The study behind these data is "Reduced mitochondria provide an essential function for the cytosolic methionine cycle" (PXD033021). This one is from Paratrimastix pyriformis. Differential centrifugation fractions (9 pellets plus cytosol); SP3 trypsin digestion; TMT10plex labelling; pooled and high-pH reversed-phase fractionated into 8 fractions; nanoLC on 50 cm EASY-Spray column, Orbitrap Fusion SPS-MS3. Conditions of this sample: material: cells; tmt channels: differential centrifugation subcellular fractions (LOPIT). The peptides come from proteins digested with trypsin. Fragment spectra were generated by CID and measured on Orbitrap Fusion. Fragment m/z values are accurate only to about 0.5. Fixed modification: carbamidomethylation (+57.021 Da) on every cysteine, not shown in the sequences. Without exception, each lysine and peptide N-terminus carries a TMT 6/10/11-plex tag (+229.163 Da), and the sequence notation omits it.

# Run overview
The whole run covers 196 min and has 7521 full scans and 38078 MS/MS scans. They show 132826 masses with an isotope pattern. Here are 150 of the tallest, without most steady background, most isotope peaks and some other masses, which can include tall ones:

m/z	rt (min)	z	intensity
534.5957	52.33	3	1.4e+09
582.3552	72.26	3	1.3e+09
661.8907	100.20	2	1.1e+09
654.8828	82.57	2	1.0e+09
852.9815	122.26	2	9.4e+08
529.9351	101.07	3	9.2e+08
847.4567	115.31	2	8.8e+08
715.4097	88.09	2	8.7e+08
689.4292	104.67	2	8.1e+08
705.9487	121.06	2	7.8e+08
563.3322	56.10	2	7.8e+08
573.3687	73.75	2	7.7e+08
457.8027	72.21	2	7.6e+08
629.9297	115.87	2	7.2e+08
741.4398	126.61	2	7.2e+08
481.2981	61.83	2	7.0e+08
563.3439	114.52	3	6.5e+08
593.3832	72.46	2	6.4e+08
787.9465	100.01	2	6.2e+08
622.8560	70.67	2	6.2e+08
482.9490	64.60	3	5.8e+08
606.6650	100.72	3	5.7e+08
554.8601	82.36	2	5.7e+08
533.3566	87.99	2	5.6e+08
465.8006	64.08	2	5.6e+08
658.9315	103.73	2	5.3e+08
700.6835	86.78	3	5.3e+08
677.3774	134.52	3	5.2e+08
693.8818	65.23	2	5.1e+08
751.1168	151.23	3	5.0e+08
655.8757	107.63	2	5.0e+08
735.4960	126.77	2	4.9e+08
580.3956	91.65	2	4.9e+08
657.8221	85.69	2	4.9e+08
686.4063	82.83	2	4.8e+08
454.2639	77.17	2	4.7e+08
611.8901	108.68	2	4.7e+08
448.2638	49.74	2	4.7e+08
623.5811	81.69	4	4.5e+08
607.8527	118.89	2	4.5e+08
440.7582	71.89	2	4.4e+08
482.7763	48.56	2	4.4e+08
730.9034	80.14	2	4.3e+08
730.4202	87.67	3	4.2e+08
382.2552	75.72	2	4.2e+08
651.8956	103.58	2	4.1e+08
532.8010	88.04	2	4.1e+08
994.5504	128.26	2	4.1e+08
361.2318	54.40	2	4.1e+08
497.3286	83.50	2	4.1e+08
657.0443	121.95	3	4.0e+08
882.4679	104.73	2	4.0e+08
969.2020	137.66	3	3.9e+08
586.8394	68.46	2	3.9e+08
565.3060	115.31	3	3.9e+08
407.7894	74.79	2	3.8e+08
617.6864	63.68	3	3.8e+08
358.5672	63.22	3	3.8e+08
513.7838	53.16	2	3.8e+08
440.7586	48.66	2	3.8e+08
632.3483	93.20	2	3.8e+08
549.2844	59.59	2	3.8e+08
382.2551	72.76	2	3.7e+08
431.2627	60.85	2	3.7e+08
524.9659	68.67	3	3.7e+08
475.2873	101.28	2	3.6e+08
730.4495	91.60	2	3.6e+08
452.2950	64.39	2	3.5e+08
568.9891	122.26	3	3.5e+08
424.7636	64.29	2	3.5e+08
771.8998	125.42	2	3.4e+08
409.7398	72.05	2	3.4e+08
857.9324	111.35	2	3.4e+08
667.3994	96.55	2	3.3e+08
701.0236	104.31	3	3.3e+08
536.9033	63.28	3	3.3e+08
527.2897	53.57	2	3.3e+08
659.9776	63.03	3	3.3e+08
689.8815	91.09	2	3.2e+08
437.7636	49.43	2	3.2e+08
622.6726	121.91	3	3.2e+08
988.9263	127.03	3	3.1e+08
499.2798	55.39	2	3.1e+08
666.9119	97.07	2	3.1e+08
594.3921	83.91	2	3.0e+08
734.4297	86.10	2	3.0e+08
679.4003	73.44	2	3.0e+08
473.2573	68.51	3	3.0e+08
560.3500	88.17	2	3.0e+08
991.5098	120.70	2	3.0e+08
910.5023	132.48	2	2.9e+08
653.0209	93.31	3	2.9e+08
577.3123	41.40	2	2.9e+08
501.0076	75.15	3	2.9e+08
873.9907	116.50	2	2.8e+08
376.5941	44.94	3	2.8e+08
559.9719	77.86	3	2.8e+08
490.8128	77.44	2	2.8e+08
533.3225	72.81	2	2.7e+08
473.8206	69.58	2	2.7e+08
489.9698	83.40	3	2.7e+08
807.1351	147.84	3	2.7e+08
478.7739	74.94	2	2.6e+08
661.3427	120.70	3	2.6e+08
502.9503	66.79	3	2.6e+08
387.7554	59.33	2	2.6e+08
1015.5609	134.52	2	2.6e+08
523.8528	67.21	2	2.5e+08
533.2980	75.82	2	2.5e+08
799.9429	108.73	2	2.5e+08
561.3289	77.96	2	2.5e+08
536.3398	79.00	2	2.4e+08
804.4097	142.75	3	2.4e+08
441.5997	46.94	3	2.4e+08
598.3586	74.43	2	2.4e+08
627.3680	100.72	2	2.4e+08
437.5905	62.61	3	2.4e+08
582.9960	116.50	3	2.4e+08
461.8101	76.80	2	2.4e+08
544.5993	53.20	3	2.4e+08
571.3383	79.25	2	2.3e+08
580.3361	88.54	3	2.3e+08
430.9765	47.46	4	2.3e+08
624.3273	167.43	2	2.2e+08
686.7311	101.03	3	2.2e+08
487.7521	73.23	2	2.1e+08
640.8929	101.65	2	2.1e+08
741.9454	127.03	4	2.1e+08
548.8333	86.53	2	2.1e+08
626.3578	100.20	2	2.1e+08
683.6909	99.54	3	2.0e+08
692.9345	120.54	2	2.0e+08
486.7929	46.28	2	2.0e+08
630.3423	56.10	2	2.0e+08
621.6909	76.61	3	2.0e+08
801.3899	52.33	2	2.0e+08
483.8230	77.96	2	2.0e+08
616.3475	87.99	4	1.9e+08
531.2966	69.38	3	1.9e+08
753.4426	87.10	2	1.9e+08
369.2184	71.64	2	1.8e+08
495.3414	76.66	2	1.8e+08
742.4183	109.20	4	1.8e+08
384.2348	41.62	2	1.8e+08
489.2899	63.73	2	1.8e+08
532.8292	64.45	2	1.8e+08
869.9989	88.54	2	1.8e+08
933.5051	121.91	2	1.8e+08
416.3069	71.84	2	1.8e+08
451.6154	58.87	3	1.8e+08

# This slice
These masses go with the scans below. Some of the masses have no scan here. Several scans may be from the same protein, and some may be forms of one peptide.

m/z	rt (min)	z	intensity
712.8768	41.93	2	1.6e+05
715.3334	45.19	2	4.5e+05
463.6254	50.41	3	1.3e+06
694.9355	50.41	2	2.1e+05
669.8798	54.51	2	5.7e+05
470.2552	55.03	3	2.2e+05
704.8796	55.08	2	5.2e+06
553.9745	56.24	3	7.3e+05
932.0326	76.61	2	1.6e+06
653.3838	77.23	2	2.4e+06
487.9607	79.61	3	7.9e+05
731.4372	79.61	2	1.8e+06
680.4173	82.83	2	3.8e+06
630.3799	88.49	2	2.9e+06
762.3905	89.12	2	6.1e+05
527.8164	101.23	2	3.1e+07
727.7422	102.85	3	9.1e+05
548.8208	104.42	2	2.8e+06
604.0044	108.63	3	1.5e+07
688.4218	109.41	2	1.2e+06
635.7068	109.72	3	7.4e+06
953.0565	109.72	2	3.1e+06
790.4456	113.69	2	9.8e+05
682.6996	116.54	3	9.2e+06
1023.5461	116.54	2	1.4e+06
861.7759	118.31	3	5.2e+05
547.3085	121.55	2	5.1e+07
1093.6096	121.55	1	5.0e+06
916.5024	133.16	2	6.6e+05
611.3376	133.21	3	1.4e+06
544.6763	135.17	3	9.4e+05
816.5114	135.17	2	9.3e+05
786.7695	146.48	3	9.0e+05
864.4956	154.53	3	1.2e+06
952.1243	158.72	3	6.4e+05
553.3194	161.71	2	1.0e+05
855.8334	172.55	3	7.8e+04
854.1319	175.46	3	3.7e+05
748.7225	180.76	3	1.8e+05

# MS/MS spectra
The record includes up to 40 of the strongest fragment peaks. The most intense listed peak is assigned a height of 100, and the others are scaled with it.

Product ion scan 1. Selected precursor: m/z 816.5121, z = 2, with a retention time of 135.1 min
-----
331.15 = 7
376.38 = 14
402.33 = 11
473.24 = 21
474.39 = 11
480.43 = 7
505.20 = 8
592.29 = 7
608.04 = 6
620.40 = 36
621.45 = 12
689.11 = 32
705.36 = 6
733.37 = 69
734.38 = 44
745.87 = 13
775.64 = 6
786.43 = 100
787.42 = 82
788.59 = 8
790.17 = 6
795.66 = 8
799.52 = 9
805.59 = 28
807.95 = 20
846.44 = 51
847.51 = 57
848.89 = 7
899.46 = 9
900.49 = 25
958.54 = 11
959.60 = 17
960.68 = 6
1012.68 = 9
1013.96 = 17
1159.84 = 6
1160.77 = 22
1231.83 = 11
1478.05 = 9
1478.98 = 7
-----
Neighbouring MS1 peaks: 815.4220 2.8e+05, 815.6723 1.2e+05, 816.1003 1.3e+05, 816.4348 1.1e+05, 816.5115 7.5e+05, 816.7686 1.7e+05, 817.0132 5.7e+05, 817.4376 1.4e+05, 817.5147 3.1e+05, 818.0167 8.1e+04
Candidate: TAAFLIPALEK (prob. 0.99)
From: DEAD-box ATP-dependent RNA helicase 6 (PAPYR_4172, A0ABQ8UKN7)
Assignments: [(331.15, "b1"), (376.38, "y1"), (402.33, "b2"), (473.24, "b3"), (505.20, "y2"), (592.29, "a4"), (620.40, "b4"), (621.45, "b4 isotope"), (689.11, "y4"), (705.36, "a5"), (733.37, "b5"), (786.43, "y5"), (846.44, "b6"), (899.46, "y6"), (1012.68, "y7"), (1159.84, "y8")]

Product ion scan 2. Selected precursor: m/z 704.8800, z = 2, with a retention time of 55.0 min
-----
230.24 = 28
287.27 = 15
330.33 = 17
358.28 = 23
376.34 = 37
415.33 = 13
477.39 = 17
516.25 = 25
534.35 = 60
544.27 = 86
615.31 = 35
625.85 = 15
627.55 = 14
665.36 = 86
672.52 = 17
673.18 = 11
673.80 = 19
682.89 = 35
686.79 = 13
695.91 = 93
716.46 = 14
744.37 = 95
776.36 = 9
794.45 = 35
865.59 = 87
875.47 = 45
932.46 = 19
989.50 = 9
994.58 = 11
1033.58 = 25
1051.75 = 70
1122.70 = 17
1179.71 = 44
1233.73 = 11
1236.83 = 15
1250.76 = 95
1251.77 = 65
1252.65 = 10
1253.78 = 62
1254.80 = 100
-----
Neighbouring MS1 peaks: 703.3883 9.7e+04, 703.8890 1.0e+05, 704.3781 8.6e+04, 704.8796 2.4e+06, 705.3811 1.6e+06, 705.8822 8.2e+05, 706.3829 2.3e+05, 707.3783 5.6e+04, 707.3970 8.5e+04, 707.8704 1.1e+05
Candidate: GAGEAEMGTK (prob. 0.99)
From: Uncharacterized protein (PAPYR_2958, A0ABQ8UVE5)
Assignments: [(287.27, "b1"), (330.33, "a2"), (358.28, "b2"), (376.34, "y1"), (415.33, "b3"), (477.39, "y2"), (516.25, "a4"), (534.35, "y3"), (544.27, "b4"), (615.31, "b5"), (665.36, "y4"), (695.91, "prec-H2O++"), (744.37, "b6"), (776.36, "y5-H2O"), (794.45, "y5"), (865.59, "y6"), (875.47, "b7"), (932.46, "b8"), (994.58, "y7"), (1033.58, "b9 or y8-H2O"), (1051.75, "y8"), (1122.70, "y9")]

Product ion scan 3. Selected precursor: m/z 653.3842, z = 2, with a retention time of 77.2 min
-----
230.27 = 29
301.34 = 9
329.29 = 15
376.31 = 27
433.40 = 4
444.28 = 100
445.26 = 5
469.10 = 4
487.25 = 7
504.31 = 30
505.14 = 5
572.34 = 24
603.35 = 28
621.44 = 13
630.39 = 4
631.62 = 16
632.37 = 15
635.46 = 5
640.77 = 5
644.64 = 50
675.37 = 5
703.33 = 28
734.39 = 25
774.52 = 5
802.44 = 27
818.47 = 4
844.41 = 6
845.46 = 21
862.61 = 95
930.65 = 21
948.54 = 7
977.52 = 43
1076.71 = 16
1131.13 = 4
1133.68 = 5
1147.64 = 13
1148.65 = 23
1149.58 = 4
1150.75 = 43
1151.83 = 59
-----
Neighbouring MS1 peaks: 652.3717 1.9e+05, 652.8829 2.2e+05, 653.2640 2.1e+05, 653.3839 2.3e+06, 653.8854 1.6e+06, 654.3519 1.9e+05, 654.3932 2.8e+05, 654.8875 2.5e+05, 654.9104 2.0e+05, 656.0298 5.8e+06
Candidate: VDQMVQK (prob. 0.99)
From: Uncharacterized protein (PAPYR_8317, A0ABQ8UGH5)
Assignments: [(301.34, "a1"), (329.29, "b1"), (376.31, "y1"), (444.28, "b2"), (445.26, "b2 isotope"), (487.25, "y2-NH3"), (504.31, "y2"), (505.14, "y2 isotope"), (572.34, "b3"), (603.35, "y3"), (644.64, "prec-H2O++"), (675.37, "a4"), (703.33, "b4"), (734.39, "y4"), (774.52, "a5"), (802.44, "b5"), (844.41, "y5-H2O"), (845.46, "y5-NH3"), (862.61, "y5"), (930.65, "b6"), (977.52, "y6")]

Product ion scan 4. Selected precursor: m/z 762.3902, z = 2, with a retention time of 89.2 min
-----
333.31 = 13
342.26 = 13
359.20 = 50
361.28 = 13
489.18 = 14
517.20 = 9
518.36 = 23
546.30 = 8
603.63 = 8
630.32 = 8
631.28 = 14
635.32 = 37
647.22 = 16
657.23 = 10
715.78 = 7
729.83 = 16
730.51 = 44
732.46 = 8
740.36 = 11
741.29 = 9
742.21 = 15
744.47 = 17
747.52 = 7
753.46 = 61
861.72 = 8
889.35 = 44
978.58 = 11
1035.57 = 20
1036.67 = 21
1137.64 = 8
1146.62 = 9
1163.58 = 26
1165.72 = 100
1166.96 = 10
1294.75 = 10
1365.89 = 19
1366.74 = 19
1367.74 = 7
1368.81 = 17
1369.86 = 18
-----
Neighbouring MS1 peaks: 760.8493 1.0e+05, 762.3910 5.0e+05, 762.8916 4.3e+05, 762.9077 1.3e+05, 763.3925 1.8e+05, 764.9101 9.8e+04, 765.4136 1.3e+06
Candidate: MQGTIEFEPSR (prob. 0.99)
From: Uncharacterized protein (PAPYR_2958, A0ABQ8UVE5)
Assignments: [(333.31, "a1"), (342.26, "y3-NH3"), (359.20, "y3"), (361.28, "b1"), (489.18, "b2"), (518.36, "a3 or y9++"), (546.30, "b3"), (630.32, "b4-NH3"), (635.32, "y5"), (647.22, "b4"), (732.46, "a5"), (747.52, "y6-NH3"), (753.46, "prec-H2O++"), (889.35, "b6"), (978.58, "y8"), (1035.57, "y9"), (1036.67, "b7"), (1137.64, "a8"), (1146.62, "y10-NH3"), (1163.58, "y10"), (1165.72, "b8")]

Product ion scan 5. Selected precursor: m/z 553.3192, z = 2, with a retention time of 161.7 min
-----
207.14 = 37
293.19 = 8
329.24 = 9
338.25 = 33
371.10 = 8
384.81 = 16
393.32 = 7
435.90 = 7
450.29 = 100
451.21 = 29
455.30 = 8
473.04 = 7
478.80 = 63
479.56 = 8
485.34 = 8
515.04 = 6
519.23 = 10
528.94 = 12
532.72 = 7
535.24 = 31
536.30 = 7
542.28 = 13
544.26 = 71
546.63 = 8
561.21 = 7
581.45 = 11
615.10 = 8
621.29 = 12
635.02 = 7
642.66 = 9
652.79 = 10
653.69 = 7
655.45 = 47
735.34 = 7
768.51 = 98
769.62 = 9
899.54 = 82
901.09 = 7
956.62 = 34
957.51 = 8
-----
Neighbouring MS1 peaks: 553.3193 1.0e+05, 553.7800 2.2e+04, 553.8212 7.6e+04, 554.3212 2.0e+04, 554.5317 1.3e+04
Candidate: VGVGLLMGM (prob. 0.99)
From: GH18 domain-containing protein (PAPYR_2933, A0ABQ8UNF1)
Assignments: [(207.14, "y2"), (329.24, "b1"), (338.25, "y3"), (451.21, "y4"), (485.34, "b3"), (542.28, "b4"), (544.26, "prec-H2O++"), (621.29, "y6"), (655.45, "b5"), (768.51, "b6"), (769.62, "b6 isotope"), (899.54, "b7"), (956.62, "b8"), (957.51, "b8 isotope")]

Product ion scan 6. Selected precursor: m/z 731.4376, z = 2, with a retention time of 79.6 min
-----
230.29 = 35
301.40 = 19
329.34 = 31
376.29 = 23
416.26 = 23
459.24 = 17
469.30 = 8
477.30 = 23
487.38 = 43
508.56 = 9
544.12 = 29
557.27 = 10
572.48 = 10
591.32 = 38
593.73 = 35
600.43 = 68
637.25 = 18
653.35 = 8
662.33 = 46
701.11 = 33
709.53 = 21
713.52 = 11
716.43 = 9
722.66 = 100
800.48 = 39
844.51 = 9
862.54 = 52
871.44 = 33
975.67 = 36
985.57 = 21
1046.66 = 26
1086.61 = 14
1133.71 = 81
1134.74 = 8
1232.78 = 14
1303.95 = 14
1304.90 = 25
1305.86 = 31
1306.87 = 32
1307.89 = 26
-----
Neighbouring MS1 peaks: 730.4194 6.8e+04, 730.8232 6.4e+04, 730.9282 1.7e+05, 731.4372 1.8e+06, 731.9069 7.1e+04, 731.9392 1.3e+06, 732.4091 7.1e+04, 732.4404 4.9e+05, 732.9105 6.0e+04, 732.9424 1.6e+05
Candidate: VSALEAANTK (prob. 0.99)
From: Viral life cyclerelated protein (PAPYR_4930, A0ABQ8UIS8)
Assignments: [(301.40, "a1"), (329.34, "b1"), (376.29, "y1"), (416.26, "b2"), (459.24, "a3 or y2-H2O"), (469.30, "b3-H2O"), (477.30, "y2"), (487.38, "b3"), (572.48, "a4"), (591.32, "y3"), (600.43, "b4"), (662.33, "y4"), (716.43, "y5-NH3"), (722.66, "prec-H2O++"), (800.48, "b6"), (844.51, "y6-H2O"), (862.54, "y6"), (871.44, "b7"), (975.67, "y7"), (985.57, "b8"), (1046.66, "y8"), (1086.61, "b9"), (1133.71, "y9"), (1134.74, "y9 isotope")]

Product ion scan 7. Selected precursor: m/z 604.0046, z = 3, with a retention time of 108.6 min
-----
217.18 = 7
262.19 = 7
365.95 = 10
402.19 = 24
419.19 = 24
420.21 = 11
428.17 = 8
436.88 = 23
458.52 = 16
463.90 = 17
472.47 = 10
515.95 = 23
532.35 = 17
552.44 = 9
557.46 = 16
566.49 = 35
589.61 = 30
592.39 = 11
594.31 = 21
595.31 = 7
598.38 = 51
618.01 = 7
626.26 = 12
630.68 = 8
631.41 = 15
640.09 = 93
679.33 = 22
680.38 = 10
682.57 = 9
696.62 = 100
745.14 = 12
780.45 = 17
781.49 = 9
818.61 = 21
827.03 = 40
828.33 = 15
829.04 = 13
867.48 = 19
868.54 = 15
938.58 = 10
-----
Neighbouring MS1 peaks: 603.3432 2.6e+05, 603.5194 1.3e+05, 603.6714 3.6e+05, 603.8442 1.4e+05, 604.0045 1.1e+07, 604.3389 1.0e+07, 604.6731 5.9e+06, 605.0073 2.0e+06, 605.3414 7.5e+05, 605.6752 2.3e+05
Candidate: RPQFNASTFLPFR (prob. 0.99)
From: Uncharacterized protein (PAPYR_2958, A0ABQ8UVE5)
Assignments: [(402.19, "y3-NH3"), (419.19, "y3"), (436.88, "b5++"), (472.47, "b6++"), (515.95, "b7++"), (532.35, "y4"), (557.46, "b8-H2O++"), (566.49, "b8++"), (594.31, "b3-NH3"), (595.31, "b3-NH3 isotope"), (598.38, "prec-H2O+++"), (640.09, "b9++"), (679.33, "y5"), (680.38, "y5 isotope"), (696.62, "b10++"), (745.14, "b11++"), (780.45, "y6"), (781.49, "y6 isotope"), (818.61, "b12++"), (867.48, "y7"), (938.58, "y8")]

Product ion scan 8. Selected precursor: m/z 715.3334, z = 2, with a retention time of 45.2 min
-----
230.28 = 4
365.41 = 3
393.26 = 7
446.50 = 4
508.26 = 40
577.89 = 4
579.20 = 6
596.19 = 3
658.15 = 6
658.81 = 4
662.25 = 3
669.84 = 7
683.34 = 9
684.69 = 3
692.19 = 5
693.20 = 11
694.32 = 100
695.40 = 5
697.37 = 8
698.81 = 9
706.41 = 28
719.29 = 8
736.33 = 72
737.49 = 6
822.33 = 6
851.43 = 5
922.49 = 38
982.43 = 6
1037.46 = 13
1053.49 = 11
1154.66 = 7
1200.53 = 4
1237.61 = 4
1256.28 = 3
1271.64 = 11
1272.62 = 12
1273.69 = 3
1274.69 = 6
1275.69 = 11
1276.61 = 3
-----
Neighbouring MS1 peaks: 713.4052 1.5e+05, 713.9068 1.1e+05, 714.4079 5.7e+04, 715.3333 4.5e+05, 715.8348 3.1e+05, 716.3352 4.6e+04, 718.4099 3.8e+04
Candidate: YDADQCATTR (prob. 0.99)
From: Uncharacterized protein (PAPYR_2958, A0ABQ8UVE5)
Assignments: [(393.26, "b1"), (508.26, "b2"), (579.20, "b3"), (694.32, "b4"), (695.40, "b4 isotope"), (706.41, "prec-H2O++"), (719.29, "y6-NH3"), (736.33, "y6"), (737.49, "y6 isotope"), (822.33, "b5"), (851.43, "y7"), (922.49, "y8"), (982.43, "b6"), (1037.46, "y9"), (1053.49, "b7"), (1154.66, "b8"), (1237.61, "b9-H2O")]

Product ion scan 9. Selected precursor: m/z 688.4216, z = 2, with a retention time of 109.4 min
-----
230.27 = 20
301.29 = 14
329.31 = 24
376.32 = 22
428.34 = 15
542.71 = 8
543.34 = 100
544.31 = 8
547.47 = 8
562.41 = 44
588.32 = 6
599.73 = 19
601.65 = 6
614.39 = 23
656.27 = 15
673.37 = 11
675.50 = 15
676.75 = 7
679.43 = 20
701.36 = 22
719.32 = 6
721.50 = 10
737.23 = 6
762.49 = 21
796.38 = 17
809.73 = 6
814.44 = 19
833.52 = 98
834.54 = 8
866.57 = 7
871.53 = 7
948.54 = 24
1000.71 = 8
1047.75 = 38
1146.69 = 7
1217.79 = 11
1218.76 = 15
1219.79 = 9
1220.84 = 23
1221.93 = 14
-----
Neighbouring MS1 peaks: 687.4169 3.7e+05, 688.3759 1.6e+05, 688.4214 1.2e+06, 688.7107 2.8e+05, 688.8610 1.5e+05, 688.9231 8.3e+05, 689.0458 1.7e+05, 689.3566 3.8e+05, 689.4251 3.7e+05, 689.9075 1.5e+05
Candidate: VVDASIWK (prob. 0.99)
From: Disheveled-associated activator of morphogenesis 1 (PAPYR_9395, A0ABQ8U8J3)
Assignments: [(301.29, "a1"), (329.31, "b1"), (376.32, "y1"), (428.34, "b2"), (543.34, "b3"), (562.41, "y2"), (614.39, "b4"), (675.50, "y3"), (679.43, "prec-H2O++"), (701.36, "b5"), (762.49, "y4"), (814.44, "b6"), (833.52, "y5"), (834.54, "y5 isotope"), (948.54, "y6"), (1000.71, "b7"), (1047.75, "y7")]

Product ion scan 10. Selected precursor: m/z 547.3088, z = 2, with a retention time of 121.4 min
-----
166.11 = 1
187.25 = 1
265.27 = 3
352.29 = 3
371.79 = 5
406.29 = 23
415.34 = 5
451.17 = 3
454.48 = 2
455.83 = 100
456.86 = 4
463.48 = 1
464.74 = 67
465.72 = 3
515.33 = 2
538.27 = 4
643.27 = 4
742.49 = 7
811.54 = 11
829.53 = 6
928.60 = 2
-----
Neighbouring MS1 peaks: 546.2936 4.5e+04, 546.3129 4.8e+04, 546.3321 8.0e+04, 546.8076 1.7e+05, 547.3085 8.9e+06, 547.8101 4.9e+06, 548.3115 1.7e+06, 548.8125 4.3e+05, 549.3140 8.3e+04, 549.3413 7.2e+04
Candidate: DVAQVSVF (prob. 0.90)
From: 40S ribosomal protein S24 (PAPYR_10156, A0ABQ8UAR0)
Assignments: [(166.11, "y1"), (265.27, "y2"), (352.29, "y3"), (451.17, "y4"), (515.33, "b3"), (538.27, "prec-H2O++"), (643.27, "b4"), (742.49, "b5"), (811.54, "b6-H2O"), (829.53, "b6"), (928.60, "b7")]

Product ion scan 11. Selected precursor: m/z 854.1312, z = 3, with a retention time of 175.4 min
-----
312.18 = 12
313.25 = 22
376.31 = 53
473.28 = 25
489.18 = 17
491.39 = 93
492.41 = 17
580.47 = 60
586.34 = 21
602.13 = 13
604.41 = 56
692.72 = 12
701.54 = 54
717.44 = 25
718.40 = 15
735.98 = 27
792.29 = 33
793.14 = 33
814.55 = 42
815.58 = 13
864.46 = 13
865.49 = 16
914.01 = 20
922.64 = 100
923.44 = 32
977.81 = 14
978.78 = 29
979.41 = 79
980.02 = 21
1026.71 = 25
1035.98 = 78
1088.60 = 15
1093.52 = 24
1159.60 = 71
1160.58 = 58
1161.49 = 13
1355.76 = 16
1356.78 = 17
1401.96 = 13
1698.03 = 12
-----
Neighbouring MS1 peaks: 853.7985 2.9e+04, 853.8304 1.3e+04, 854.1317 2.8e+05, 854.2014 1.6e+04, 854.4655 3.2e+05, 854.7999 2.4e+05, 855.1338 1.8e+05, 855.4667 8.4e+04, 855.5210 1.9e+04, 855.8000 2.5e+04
Candidate: EDQVLCNAPVDLLM[Oxidation]LLDK (prob. 0.99)
From: VWFA domain-containing protein (PAPYR_2428, A0ABQ8UX80)
Assignments: [(376.31, "y1"), (473.28, "y2-H2O"), (491.39, "y2"), (492.41, "y2 isotope"), (580.47, "b8++"), (586.34, "y3-H2O"), (602.13, "b3"), (604.41, "y3"), (692.72, "y10-H2O++"), (701.54, "y10++ or b4"), (717.44, "y4"), (718.40, "y4 isotope"), (735.98, "b11++"), (792.29, "b12++"), (814.55, "b5"), (815.58, "b5 isotope"), (864.46, "y5"), (922.64, "b14++"), (977.81, "y6"), (979.41, "b15++"), (1026.71, "b16-H2O++"), (1035.98, "b16++"), (1088.60, "b7"), (1159.60, "b8"), (1160.58, "b8 isotope"), (1355.76, "b10"), (1356.78, "b10 isotope"), (1401.96, "y10")]

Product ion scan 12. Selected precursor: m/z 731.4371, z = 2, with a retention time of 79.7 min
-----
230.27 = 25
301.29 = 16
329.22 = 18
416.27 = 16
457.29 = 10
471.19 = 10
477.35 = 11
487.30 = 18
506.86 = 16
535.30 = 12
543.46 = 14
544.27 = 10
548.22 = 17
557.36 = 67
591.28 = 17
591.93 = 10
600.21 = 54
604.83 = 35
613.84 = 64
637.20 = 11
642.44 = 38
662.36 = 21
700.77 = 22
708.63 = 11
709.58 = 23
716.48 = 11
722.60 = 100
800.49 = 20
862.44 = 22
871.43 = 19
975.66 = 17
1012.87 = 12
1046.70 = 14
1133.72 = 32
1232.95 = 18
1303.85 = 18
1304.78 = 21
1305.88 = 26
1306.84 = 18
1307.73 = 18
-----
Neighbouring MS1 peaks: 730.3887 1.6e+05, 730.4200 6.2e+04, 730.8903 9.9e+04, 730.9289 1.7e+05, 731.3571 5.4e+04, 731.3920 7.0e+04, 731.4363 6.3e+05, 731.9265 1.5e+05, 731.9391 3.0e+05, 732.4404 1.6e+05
The same precursor as scan 6 and at about the same time. Shared peaks include that scan's b7, y2, y3, y4, y6, y7, y8 and y9.
Candidate: VSALEAANTK (prob. 0.99)
From: Viral life cyclerelated protein (PAPYR_4930, A0ABQ8UIS8)
Assignments: [(301.29, "a1"), (329.22, "b1"), (416.27, "b2"), (477.35, "y2"), (487.30, "b3"), (591.28, "y3"), (600.21, "b4"), (662.36, "y4"), (716.48, "y5-NH3"), (722.60, "prec-H2O++"), (800.49, "b6"), (862.44, "y6"), (871.43, "b7"), (975.66, "y7"), (1046.70, "y8"), (1133.72, "y9")]

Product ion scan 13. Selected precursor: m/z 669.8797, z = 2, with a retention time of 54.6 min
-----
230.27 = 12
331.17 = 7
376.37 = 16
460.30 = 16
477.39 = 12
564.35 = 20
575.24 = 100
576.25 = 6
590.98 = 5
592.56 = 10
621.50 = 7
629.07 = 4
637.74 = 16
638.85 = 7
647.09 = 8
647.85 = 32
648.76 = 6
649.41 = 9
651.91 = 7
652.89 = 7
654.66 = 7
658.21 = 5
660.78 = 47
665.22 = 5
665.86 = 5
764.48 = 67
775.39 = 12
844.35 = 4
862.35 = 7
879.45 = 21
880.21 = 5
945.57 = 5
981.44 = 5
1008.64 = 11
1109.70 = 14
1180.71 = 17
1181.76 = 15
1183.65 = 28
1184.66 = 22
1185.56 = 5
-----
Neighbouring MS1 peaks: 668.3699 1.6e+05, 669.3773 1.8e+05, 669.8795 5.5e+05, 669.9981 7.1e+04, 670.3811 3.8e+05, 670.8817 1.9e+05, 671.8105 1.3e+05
Candidate: TEDVTSTK (prob. 0.99)
From: DEAD-box ATP-dependent RNA helicase 6 (PAPYR_4172, A0ABQ8UKN7)
Assignments: [(331.17, "b1"), (376.37, "y1"), (460.30, "b2"), (477.39, "y2"), (564.35, "y3"), (575.24, "b3"), (576.25, "b3 isotope"), (660.78, "prec-H2O++"), (665.22, "y4"), (764.48, "y5"), (775.39, "b5"), (844.35, "b6-H2O"), (862.35, "b6"), (879.45, "y6"), (945.57, "b7-H2O"), (1008.64, "y7")]

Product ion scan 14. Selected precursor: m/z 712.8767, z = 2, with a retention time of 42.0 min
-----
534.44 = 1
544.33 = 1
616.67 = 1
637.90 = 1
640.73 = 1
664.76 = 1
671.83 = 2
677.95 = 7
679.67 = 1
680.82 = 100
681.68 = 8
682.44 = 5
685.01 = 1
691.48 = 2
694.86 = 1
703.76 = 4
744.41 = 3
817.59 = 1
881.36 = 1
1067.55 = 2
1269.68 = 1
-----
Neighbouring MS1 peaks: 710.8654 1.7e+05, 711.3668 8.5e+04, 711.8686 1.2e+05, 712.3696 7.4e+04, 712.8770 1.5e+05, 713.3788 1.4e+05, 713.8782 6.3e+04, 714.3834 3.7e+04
Candidate: GAGEAEM[Oxidation]GTK (prob. 0.90)
From: Uncharacterized protein (PAPYR_2958, A0ABQ8UVE5)
Assignments: [(544.33, "b4"), (703.76, "prec-H2O++"), (744.41, "b6")]

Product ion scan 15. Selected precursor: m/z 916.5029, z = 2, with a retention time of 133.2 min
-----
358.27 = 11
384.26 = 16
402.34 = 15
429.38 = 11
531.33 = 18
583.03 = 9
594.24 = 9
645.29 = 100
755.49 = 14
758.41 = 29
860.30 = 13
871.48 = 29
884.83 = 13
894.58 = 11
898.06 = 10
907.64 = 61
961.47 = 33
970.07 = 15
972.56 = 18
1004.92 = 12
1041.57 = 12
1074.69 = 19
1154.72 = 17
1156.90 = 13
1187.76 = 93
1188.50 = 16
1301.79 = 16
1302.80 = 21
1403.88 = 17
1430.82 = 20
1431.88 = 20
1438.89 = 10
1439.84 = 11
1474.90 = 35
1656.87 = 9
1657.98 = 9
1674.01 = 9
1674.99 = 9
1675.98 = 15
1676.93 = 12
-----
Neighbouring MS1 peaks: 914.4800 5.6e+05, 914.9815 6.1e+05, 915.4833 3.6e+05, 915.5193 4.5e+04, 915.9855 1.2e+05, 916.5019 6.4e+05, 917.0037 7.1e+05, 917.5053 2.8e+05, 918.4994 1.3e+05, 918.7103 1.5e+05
Candidate: QATDLITSLEEQVR (prob. 0.99)
From: Viral life cyclerelated protein (PAPYR_4930, A0ABQ8UIS8)
Assignments: [(358.27, "b1"), (384.26, "y3-H2O"), (402.34, "y3"), (429.38, "b2"), (531.33, "y4"), (645.29, "b4"), (755.49, "y6-H2O"), (758.41, "b5"), (860.30, "y7"), (871.48, "b6"), (907.64, "prec-H2O++"), (961.47, "y8"), (972.56, "b7"), (1041.57, "b8-H2O"), (1074.69, "y9"), (1154.72, "b9-H2O"), (1187.76, "y10"), (1301.79, "b10"), (1302.80, "y11"), (1403.88, "y12"), (1430.82, "b11"), (1431.88, "b11 isotope"), (1474.90, "y13")]

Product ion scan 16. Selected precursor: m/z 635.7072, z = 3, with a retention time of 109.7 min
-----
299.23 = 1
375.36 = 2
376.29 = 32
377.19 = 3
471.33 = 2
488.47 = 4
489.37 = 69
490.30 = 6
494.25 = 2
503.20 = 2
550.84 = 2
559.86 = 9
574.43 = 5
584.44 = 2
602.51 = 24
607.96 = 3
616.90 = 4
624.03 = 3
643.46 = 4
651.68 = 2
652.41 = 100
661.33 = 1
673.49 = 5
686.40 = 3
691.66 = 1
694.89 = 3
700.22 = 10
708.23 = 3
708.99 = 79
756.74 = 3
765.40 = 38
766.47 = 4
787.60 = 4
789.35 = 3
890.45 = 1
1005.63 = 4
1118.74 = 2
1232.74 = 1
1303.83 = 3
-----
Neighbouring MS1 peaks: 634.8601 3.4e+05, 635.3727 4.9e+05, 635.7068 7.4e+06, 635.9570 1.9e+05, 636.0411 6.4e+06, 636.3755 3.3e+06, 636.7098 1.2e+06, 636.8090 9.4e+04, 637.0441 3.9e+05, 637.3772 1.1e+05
Candidate: SGSISQTDLNAIIK (prob. 0.99)
From: VWFA domain-containing protein (PAPYR_2428, A0ABQ8UX80)
Assignments: [(376.29, "y1"), (377.19, "y1 isotope"), (489.37, "y2"), (490.30, "y2 isotope"), (503.20, "b8++"), (559.86, "b9++"), (574.43, "b4"), (602.51, "y3"), (607.96, "b10-H2O++"), (616.90, "b10++"), (652.41, "b11++"), (673.49, "y4"), (700.22, "b12-H2O++"), (708.99, "b12++"), (765.40, "b13++"), (787.60, "y5"), (789.35, "b6"), (890.45, "b7"), (1005.63, "b8"), (1118.74, "b9"), (1232.74, "b10"), (1303.83, "b11")]

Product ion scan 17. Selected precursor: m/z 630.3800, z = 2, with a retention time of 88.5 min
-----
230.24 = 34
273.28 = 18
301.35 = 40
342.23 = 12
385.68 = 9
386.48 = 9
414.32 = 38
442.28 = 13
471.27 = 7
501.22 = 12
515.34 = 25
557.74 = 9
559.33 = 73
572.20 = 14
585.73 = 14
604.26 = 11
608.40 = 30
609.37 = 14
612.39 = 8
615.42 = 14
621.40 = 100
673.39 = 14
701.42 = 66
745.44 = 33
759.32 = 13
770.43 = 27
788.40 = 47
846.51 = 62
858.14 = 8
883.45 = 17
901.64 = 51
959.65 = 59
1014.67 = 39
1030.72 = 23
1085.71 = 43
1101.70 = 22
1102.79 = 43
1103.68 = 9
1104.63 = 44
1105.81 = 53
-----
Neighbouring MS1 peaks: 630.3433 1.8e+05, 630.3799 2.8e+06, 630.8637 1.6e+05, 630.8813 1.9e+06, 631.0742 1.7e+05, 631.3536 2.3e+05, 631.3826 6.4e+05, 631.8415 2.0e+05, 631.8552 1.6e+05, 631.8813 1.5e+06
Candidate: ALTGESILAR (prob. 0.99)
From: DEAD-box ATP-dependent RNA helicase 6 (PAPYR_4172, A0ABQ8UKN7)
Assignments: [(273.28, "a1"), (301.35, "b1"), (342.23, "y3-NH3"), (386.48, "a2"), (414.32, "b2"), (471.27, "y9-H2O++"), (515.34, "b3"), (559.33, "y5"), (621.40, "prec-H2O++"), (701.42, "b5"), (745.44, "y7"), (770.43, "b6-H2O"), (788.40, "b6"), (846.51, "y8"), (883.45, "b7-H2O"), (901.64, "b7"), (959.65, "y9"), (1014.67, "b8"), (1085.71, "b9")]

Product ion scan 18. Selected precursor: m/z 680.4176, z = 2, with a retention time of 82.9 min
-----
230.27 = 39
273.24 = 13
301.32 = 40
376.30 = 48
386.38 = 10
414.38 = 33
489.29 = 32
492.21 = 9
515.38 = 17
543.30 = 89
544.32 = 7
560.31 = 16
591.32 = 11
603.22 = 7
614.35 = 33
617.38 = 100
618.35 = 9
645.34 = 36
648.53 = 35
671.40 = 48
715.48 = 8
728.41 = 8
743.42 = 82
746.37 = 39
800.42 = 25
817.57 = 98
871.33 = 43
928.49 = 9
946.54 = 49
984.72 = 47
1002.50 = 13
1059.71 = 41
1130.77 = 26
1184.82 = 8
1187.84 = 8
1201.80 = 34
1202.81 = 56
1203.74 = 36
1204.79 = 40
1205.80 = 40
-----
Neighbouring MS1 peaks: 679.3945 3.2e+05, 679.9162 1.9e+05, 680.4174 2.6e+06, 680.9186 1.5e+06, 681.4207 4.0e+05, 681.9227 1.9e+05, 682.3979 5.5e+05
Candidate: ALEAEGALK (prob. 0.99)
From: Viral life cyclerelated protein (PAPYR_4930, A0ABQ8UIS8)
Assignments: [(273.24, "a1"), (301.32, "b1"), (376.30, "y1"), (386.38, "a2"), (414.38, "b2"), (489.29, "y2"), (515.38, "a3"), (543.30, "b3"), (544.32, "b3 isotope"), (560.31, "y3"), (614.35, "b4"), (617.38, "y4"), (618.35, "y4 isotope"), (671.40, "prec-H2O++"), (715.48, "a5"), (728.41, "y5-H2O"), (743.42, "b5"), (746.37, "y5"), (800.42, "b6"), (817.57, "y6"), (871.33, "b7"), (928.49, "y7-H2O"), (946.54, "y7"), (984.72, "b8"), (1059.71, "y8")]

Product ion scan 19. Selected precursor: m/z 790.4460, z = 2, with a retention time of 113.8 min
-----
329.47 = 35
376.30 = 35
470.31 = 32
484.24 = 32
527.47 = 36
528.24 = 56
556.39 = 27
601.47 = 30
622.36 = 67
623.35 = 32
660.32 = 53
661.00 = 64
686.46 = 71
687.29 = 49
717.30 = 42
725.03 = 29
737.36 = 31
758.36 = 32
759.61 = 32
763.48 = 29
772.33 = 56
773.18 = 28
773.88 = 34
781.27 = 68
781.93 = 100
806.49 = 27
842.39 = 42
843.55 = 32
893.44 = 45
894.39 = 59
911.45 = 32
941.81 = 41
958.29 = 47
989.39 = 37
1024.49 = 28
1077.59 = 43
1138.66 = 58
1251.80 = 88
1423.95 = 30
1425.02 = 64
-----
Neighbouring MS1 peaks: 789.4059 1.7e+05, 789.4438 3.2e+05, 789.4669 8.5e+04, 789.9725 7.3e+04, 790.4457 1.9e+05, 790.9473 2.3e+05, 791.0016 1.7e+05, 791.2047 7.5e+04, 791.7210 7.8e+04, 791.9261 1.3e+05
Candidate: VLNLSNCVYLR (prob. 0.60); else none of these (prob. 0.40)
From: Leucine Rich Repeat family protein (PAPYR_9431, A0ABQ8UD39), if the peptide is right
Assignments: [(329.47, "b1"), (556.39, "b3"), (781.93, "prec-H2O++"), (806.49, "y6-H2O"), (911.45, "y7"), (1024.49, "y8"), (1138.66, "y9"), (1251.80, "y10")]

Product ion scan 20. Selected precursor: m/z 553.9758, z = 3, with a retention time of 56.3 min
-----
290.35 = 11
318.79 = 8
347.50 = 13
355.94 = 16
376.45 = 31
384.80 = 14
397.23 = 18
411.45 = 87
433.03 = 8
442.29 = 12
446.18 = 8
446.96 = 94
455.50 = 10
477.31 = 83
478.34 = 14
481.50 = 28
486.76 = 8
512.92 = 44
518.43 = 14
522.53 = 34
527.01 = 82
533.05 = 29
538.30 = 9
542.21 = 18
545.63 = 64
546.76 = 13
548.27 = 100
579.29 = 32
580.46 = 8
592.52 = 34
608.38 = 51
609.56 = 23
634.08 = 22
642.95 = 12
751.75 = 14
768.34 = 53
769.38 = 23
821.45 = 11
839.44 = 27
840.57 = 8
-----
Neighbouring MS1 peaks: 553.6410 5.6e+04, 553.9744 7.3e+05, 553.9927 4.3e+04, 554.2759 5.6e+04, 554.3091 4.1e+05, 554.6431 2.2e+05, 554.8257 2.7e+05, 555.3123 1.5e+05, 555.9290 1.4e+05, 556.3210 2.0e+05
Candidate: VIHGGQACMTK (prob. 0.99)
From: 40S ribosomal protein S24 (PAPYR_10156, A0ABQ8UAR0)
Assignments: [(290.35, "b3++"), (318.79, "b4++"), (347.50, "b5++"), (376.45, "y1"), (384.80, "y4++"), (411.45, "b6++"), (442.29, "b2"), (446.96, "b7++"), (477.31, "y2"), (478.34, "y2 isotope"), (512.92, "y7++"), (527.01, "b8++"), (548.27, "prec-H2O+++"), (579.29, "b3"), (580.46, "b3 isotope"), (592.52, "b9++"), (608.38, "y3"), (609.56, "y3 isotope"), (642.95, "b10++"), (768.34, "y4"), (769.38, "y4 isotope"), (821.45, "b6"), (839.44, "y5"), (840.57, "y5 isotope")]

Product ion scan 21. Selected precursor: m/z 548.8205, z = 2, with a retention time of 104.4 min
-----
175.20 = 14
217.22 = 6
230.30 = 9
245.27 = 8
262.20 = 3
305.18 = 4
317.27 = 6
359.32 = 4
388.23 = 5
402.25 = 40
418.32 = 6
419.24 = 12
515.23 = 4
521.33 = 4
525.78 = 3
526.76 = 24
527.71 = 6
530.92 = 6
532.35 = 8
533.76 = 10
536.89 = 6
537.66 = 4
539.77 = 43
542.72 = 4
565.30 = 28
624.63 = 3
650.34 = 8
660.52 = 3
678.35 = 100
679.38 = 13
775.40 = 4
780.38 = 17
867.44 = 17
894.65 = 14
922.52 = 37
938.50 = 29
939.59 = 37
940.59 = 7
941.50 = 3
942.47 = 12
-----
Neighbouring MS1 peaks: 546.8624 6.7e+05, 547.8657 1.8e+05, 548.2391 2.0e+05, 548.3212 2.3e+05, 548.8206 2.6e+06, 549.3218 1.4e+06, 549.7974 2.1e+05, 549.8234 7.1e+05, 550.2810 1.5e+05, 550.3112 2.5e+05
Compared with scan 7, the neutral mass is about 713.37 Da lighter. Shared peaks include scan 7's y3, y4, y5 and y6.
Candidate: STFLPFR (prob. 0.99)
From: Uncharacterized protein (PAPYR_2958, A0ABQ8UVE5)
Assignments: [(175.20, "y1"), (305.18, "y2-NH3"), (317.27, "b1"), (402.25, "y3-NH3"), (418.32, "b2"), (419.24, "y3"), (515.23, "y4-NH3"), (532.35, "y4"), (539.77, "prec-H2O++"), (565.30, "b3"), (660.52, "b4-H2O"), (678.35, "b4"), (679.38, "y5"), (775.40, "b5"), (780.38, "y6"), (922.52, "b6")]

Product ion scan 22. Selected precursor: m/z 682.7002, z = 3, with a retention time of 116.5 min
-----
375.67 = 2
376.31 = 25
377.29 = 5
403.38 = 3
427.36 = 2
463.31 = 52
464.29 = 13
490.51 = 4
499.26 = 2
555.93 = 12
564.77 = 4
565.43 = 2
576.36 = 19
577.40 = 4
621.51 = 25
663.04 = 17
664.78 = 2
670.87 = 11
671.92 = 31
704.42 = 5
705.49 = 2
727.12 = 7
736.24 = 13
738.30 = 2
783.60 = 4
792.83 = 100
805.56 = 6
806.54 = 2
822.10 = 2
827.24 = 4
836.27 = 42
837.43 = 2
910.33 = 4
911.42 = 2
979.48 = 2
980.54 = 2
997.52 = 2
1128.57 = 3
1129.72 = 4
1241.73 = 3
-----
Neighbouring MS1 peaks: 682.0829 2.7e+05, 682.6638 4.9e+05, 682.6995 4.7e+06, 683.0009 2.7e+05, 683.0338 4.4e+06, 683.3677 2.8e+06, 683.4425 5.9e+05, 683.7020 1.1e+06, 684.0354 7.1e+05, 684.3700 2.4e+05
Candidate: YSEETASMLTQLSK (prob. 0.99)
From: Uncharacterized protein (PAPYR_2958, A0ABQ8UVE5)
Assignments: [(376.31, "y1"), (377.29, "y1 isotope"), (403.38, "y5++"), (463.31, "y2"), (464.29, "y2 isotope"), (555.93, "b8-H2O++"), (564.77, "b8++"), (576.36, "y3"), (577.40, "y3 isotope"), (621.51, "b9++"), (663.04, "b10-H2O++"), (671.92, "b10++"), (704.42, "y4"), (705.49, "y4 isotope"), (736.24, "b11++"), (738.30, "b4"), (783.60, "b12-H2O++"), (792.83, "b12++"), (805.56, "y5"), (806.54, "y5 isotope"), (836.27, "b13++"), (910.33, "b6"), (911.42, "b6 isotope"), (979.48, "b7-H2O"), (997.52, "b7"), (1128.57, "b8"), (1241.73, "b9")]

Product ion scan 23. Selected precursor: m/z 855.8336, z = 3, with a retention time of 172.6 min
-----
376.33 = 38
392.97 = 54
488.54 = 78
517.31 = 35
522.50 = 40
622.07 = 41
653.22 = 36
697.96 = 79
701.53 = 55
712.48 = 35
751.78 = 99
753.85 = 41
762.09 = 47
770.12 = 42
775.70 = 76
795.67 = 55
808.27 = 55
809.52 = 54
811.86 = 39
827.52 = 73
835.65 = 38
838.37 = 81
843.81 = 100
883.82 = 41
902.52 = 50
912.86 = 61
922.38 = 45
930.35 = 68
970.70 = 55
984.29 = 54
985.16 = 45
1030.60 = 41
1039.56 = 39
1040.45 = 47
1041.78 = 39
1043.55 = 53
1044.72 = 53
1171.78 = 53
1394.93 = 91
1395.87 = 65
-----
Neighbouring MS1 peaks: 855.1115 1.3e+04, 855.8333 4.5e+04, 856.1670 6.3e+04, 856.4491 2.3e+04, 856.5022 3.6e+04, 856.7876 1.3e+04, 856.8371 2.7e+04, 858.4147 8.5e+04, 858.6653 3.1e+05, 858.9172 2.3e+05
Candidate: ESAALTQLQPADAQLVIVSLLR (prob. 0.90)
From: Viral life cyclerelated protein (PAPYR_4930, A0ABQ8UIS8)
Assignments: [(488.54, "y4"), (517.31, "b3"), (697.96, "y13++"), (701.53, "b5"), (762.09, "y14++"), (827.52, "b14++"), (912.86, "y8"), (1039.56, "b18++"), (1043.55, "b8"), (1171.78, "b9"), (1394.93, "y13"), (1395.87, "y13 isotope")]

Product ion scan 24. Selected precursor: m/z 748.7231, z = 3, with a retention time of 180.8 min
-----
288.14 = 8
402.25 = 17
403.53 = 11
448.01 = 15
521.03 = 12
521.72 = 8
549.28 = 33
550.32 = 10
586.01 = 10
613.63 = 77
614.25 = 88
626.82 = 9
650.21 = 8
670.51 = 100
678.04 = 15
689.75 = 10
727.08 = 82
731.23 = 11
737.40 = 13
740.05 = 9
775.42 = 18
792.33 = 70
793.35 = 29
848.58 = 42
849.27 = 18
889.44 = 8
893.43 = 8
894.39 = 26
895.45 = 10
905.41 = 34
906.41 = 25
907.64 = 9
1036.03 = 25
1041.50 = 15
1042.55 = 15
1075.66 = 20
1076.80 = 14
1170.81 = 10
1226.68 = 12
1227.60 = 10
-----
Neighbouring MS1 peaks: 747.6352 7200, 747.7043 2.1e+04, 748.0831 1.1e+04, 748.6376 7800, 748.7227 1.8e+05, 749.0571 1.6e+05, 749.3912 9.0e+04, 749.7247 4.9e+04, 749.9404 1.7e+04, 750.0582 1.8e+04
Candidate: TDFTEAFQGLINEFNLR (prob. 0.99)
From: VWFA domain-containing protein (PAPYR_2428, A0ABQ8UX80)
Assignments: [(288.14, "y2"), (402.25, "y3"), (521.72, "b7++"), (549.28, "y4"), (550.32, "y4 isotope"), (614.25, "b9++"), (670.51, "b10++"), (727.08, "b11++"), (792.33, "y6"), (793.35, "y6 isotope"), (848.58, "b13++"), (894.39, "b6"), (895.45, "b6 isotope"), (905.41, "y7"), (906.41, "y7 isotope"), (1041.50, "b7"), (1075.66, "y9"), (1076.80, "y9 isotope"), (1226.68, "b9"), (1227.60, "b9 isotope")]

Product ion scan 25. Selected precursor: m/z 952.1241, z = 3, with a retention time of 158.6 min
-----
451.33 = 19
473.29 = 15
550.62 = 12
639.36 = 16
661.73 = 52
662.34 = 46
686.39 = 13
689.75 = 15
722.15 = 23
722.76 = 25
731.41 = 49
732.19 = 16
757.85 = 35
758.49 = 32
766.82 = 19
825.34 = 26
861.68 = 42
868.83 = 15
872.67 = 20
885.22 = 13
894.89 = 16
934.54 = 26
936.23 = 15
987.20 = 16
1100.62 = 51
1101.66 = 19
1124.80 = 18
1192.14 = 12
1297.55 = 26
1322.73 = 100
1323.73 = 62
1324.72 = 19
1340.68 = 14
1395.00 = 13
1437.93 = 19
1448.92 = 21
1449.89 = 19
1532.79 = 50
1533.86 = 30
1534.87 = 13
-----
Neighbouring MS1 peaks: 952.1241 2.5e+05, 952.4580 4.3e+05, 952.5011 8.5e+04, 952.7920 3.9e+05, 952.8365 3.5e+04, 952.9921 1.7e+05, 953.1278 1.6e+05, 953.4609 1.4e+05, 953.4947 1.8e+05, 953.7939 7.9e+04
Candidate: EVDLWDICNSAPTGIEWDYVSR (prob. 0.90)
From: GH18 domain-containing protein (PAPYR_2933, A0ABQ8UNF1)
Assignments: [(639.36, "y5"), (661.73, "y11++"), (686.39, "b4"), (731.41, "b10++"), (757.85, "b11-H2O++"), (766.82, "b11++"), (825.34, "y6"), (872.67, "b5"), (894.89, "b14++"), (934.54, "y16++"), (1100.62, "b7"), (1101.66, "b7 isotope"), (1124.80, "y9"), (1297.55, "b20++"), (1322.73, "y11"), (1323.73, "y11 isotope"), (1340.68, "b21++"), (1532.79, "b11"), (1533.86, "b11 isotope")]

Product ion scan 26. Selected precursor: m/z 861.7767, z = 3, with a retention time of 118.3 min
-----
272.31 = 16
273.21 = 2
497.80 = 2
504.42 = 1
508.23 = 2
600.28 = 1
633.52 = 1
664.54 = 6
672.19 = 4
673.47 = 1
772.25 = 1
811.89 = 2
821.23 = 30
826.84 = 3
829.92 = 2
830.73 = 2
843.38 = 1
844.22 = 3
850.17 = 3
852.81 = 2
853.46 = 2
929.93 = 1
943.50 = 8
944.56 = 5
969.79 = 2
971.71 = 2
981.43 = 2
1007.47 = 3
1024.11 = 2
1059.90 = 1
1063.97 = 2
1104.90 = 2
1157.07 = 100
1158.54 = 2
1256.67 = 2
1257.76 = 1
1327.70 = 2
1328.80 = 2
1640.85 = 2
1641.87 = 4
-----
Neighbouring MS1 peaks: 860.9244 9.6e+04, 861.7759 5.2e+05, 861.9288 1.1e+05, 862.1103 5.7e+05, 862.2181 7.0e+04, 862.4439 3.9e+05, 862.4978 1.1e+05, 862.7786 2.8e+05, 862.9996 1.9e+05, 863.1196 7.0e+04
Candidate: YDKEFGEPTDPFGAIADPR (prob. 0.99)
From: Kinesin heavy chain (PAPYR_3753, A0ABQ8UP20)
Assignments: [(272.31, "y2"), (508.23, "b2"), (664.54, "b7++"), (821.23, "b10++"), (943.50, "y9"), (944.56, "y9 isotope"), (971.71, "b13++"), (1007.47, "b14++"), (1157.07, "b17++"), (1256.67, "y12"), (1257.76, "y12 isotope"), (1327.70, "b7"), (1640.85, "b10")]

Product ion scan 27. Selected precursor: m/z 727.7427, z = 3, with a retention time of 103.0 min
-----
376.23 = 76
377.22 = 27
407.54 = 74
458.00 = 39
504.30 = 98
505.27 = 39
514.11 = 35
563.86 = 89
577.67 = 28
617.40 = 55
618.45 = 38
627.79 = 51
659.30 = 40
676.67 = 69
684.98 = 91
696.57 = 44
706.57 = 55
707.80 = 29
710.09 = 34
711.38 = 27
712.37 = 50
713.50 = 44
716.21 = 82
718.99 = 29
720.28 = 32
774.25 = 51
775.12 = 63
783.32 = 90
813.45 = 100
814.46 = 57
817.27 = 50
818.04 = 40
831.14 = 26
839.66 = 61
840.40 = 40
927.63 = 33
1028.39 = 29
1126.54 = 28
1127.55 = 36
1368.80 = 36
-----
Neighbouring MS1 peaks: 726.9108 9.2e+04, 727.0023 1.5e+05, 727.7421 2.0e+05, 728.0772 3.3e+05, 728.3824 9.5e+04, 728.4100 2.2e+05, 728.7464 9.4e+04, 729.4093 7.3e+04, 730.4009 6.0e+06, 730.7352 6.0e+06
Candidate: TNPDCPLVQNPVIQK (prob. 0.99)
From: GTPase-activating protein gyp1 (PAPYR_5614, A0ABQ8UPK7)
Assignments: [(376.23, "y1"), (377.22, "y1 isotope"), (504.30, "y2"), (505.27, "y2 isotope"), (514.11, "b7++ or a3"), (563.86, "b8++"), (577.67, "y8++"), (617.40, "y3"), (627.79, "b9++"), (684.98, "b10++"), (783.32, "b12++"), (813.45, "y5"), (814.46, "y5 isotope"), (817.27, "b5"), (839.66, "b13++"), (927.63, "y6"), (1126.54, "b8")]

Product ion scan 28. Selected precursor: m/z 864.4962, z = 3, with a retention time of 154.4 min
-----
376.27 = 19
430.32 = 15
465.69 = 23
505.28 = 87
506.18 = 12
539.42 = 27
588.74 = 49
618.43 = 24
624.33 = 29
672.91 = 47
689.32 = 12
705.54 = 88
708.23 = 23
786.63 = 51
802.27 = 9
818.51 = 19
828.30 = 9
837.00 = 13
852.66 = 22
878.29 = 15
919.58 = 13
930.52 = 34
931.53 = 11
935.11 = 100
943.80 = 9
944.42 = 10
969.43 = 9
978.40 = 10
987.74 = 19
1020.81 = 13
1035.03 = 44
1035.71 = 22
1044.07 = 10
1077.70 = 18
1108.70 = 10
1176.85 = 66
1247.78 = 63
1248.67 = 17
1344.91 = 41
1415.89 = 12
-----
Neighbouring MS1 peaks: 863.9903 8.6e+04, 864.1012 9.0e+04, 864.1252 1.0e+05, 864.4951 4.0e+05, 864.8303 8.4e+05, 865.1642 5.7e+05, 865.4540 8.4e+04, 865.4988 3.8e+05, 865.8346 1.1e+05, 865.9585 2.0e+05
Candidate: VSDSALGAFVAPNLTTLSIEK (prob. 0.99)
From: Leucine Rich Repeat family protein (PAPYR_9431, A0ABQ8UD39)
Assignments: [(376.27, "y1"), (430.32, "b7++"), (505.28, "y2"), (506.18, "y2 isotope"), (539.42, "b9++"), (588.74, "b10++"), (618.43, "y3 or b4"), (624.33, "b11++ or y9++"), (672.91, "b12++ or y10++"), (689.32, "b5"), (705.54, "y4"), (786.63, "b14++"), (818.51, "y5"), (828.30, "b15-H2O++"), (837.00, "b15++"), (919.58, "y6"), (930.52, "b8"), (931.53, "b8 isotope"), (935.11, "b17-H2O++"), (944.42, "b17++"), (987.74, "y17++ or b18++"), (1020.81, "y7"), (1035.03, "b19-H2O++"), (1044.07, "b19++"), (1077.70, "b9"), (1108.70, "b20++"), (1176.85, "b10"), (1247.78, "y9 or b11"), (1344.91, "y10 or b12"), (1415.89, "y11")]

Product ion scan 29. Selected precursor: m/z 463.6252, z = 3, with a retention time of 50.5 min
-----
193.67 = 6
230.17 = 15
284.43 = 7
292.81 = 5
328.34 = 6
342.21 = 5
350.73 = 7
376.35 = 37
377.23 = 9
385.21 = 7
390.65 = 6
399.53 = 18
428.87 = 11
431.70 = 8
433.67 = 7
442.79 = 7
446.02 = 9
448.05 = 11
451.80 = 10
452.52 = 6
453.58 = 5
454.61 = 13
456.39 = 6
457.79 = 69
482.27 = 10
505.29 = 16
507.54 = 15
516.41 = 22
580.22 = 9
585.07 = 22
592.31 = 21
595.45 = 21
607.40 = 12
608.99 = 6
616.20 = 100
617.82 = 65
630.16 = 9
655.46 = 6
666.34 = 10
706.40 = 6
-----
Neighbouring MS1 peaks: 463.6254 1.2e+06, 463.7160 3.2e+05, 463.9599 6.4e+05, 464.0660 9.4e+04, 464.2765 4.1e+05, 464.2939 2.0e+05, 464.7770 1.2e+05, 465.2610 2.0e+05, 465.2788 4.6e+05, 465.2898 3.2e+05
Candidate: RLIANSEK (prob. 0.99)
From: Uncharacterized protein (PAPYR_2958, A0ABQ8UVE5)
Assignments: [(193.67, "b1++"), (342.21, "b4++"), (376.35, "y1"), (377.23, "y1 isotope"), (399.53, "b5++"), (442.79, "b6++"), (446.02, "y6++"), (457.79, "prec-H2O+++"), (482.27, "b2-NH3"), (505.29, "y2"), (507.54, "b7++"), (592.31, "y3"), (595.45, "b3-NH3"), (706.40, "y4")]

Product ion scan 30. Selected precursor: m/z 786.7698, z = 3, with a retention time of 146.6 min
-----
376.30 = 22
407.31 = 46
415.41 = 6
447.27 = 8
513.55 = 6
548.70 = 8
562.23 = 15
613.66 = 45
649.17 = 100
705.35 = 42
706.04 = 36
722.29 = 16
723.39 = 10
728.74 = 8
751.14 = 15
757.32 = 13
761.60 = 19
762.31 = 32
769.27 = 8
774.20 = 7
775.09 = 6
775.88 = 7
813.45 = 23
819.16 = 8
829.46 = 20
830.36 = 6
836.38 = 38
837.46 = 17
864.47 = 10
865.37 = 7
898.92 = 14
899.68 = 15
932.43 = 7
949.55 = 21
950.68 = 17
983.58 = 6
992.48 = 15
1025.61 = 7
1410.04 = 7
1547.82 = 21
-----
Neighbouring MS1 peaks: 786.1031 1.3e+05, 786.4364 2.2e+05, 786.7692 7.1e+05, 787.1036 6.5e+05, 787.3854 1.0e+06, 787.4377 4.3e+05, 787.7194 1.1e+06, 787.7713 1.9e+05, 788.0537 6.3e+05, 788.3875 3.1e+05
Candidate: LPNFQPVAEAIINCDAK (prob. 0.99)
From: Disheveled-associated activator of morphogenesis 1 (PAPYR_9395, A0ABQ8U8J3)
Assignments: [(376.30, "y1"), (415.41, "b5++"), (447.27, "y2"), (513.55, "b7++"), (548.70, "b8++"), (562.23, "y3"), (613.66, "b9++"), (649.17, "b10++"), (705.35, "b11++"), (722.29, "y4"), (762.31, "b12++"), (819.16, "b13++"), (829.46, "b5 or y13++"), (836.38, "y5"), (837.46, "y5 isotope"), (898.92, "b14++"), (932.43, "y6-NH3"), (949.55, "y6"), (992.48, "b16++"), (1025.61, "b7")]

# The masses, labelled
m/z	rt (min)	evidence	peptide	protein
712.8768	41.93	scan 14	GAGEAEM[Oxidation]GTK	Uncharacterized protein (A0ABQ8UVE5)
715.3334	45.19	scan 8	YDADQCATTR	Uncharacterized protein (A0ABQ8UVE5)
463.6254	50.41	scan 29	RLIANSEK	Uncharacterized protein (A0ABQ8UVE5)
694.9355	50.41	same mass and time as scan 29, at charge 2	RLIANSEK	Uncharacterized protein (A0ABQ8UVE5)
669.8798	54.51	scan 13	TEDVTSTK	DEAD-box ATP-dependent RNA helicase 6 (A0ABQ8UKN7)
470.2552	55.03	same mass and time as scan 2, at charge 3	GAGEAEMGTK	Uncharacterized protein (A0ABQ8UVE5)
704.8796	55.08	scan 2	GAGEAEMGTK	Uncharacterized protein (A0ABQ8UVE5)
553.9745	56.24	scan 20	VIHGGQACMTK	40S ribosomal protein S24 (A0ABQ8UAR0)
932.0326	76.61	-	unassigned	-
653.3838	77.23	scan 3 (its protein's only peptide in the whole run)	VDQMVQK	Uncharacterized protein (A0ABQ8UGH5) (rests on one peptide)
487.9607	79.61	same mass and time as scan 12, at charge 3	VSALEAANTK	Viral life cyclerelated protein (A0ABQ8UIS8)
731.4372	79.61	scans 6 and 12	VSALEAANTK	Viral life cyclerelated protein (A0ABQ8UIS8)
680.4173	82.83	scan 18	ALEAEGALK	Viral life cyclerelated protein (A0ABQ8UIS8)
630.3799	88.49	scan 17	ALTGESILAR	DEAD-box ATP-dependent RNA helicase 6 (A0ABQ8UKN7)
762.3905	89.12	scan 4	MQGTIEFEPSR	Uncharacterized protein (A0ABQ8UVE5)
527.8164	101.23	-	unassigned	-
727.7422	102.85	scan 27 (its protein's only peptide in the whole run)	TNPDCPLVQNPVIQK	GTPase-activating protein gyp1 (A0ABQ8UPK7) (rests on one peptide)
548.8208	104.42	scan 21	STFLPFR	Uncharacterized protein (A0ABQ8UVE5)
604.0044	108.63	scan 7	RPQFNASTFLPFR	Uncharacterized protein (A0ABQ8UVE5)
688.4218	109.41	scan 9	VVDASIWK	Disheveled-associated activator of morphogenesis 1 (A0ABQ8U8J3)
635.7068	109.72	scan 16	SGSISQTDLNAIIK	VWFA domain-containing protein (A0ABQ8UX80)
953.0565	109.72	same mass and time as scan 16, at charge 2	SGSISQTDLNAIIK	VWFA domain-containing protein (A0ABQ8UX80)
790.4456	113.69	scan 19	VLNLSNCVYLR (uncertain)	Leucine Rich Repeat family protein (A0ABQ8UD39), if the peptide is right
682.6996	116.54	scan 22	YSEETASMLTQLSK	Uncharacterized protein (A0ABQ8UVE5)
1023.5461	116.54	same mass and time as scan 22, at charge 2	YSEETASMLTQLSK	Uncharacterized protein (A0ABQ8UVE5)
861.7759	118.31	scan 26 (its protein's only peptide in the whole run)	YDKEFGEPTDPFGAIADPR	Kinesin heavy chain (A0ABQ8UP20) (rests on one peptide)
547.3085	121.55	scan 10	DVAQVSVF	40S ribosomal protein S24 (A0ABQ8UAR0)
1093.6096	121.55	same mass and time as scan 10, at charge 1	DVAQVSVF	40S ribosomal protein S24 (A0ABQ8UAR0)
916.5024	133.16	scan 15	QATDLITSLEEQVR	Viral life cyclerelated protein (A0ABQ8UIS8)
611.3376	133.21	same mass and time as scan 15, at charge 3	QATDLITSLEEQVR	Viral life cyclerelated protein (A0ABQ8UIS8)
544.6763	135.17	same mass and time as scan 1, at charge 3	TAAFLIPALEK	DEAD-box ATP-dependent RNA helicase 6 (A0ABQ8UKN7)
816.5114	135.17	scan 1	TAAFLIPALEK	DEAD-box ATP-dependent RNA helicase 6 (A0ABQ8UKN7)
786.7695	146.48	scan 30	LPNFQPVAEAIINCDAK	Disheveled-associated activator of morphogenesis 1 (A0ABQ8U8J3)
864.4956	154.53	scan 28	VSDSALGAFVAPNLTTLSIEK	Leucine Rich Repeat family protein (A0ABQ8UD39)
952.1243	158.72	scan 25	EVDLWDICNSAPTGIEWDYVSR	GH18 domain-containing protein (A0ABQ8UNF1)
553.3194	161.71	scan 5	VGVGLLMGM	GH18 domain-containing protein (A0ABQ8UNF1)
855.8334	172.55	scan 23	ESAALTQLQPADAQLVIVSLLR	Viral life cyclerelated protein (A0ABQ8UIS8)
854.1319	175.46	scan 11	EDQVLCNAPVDLLM[Oxidation]LLDK	VWFA domain-containing protein (A0ABQ8UX80)
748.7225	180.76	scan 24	TDFTEAFQGLINEFNLR	VWFA domain-containing protein (A0ABQ8UX80)

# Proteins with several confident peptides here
- Scans 1, 13 and 17: 3 peptides of DEAD-box ATP-dependent RNA helicase 6 (PAPYR_4172, A0ABQ8UKN7). These scans cover residues 86-93, 129-138 and 146-156 of its 474 residues.
- Scans 2, 4, 7, 8, 14, 21, 22 and 29: 7 peptides of Uncharacterized protein (PAPYR_2958, A0ABQ8UVE5). These scans cover residues 122-132, 183-196, 353-362, 378-385, 451-463 and 473-482 of its 502 residues.
- Scans 5 and 25: 2 peptides of GH18 domain-containing protein (PAPYR_2933, A0ABQ8UNF1). These scans cover residues 212-220 and 241-262 of its 267 residues.
- Scans 6, 12, 15, 18 and 23: 4 peptides of Viral life cyclerelated protein (PAPYR_4930, A0ABQ8UIS8). These scans cover residues 599-612, 653-662, 732-753 and 913-921 of its 1254 residues.
- Scans 9 and 30: 2 peptides of Disheveled-associated activator of morphogenesis 1 (PAPYR_9395, A0ABQ8U8J3). These scans cover residues 147-154 and 221-237 of its 1197 residues.
- Scans 10 and 20: 2 peptides of 40S ribosomal protein S24 (PAPYR_10156, A0ABQ8UAR0). These scans cover residues 50-60 and 75-82 of its 162 residues.
- Scans 11, 16 and 24: 3 peptides of VWFA domain-containing protein (PAPYR_2428, A0ABQ8UX80). These scans cover residues 32-63 and 123-139 of its 404 residues.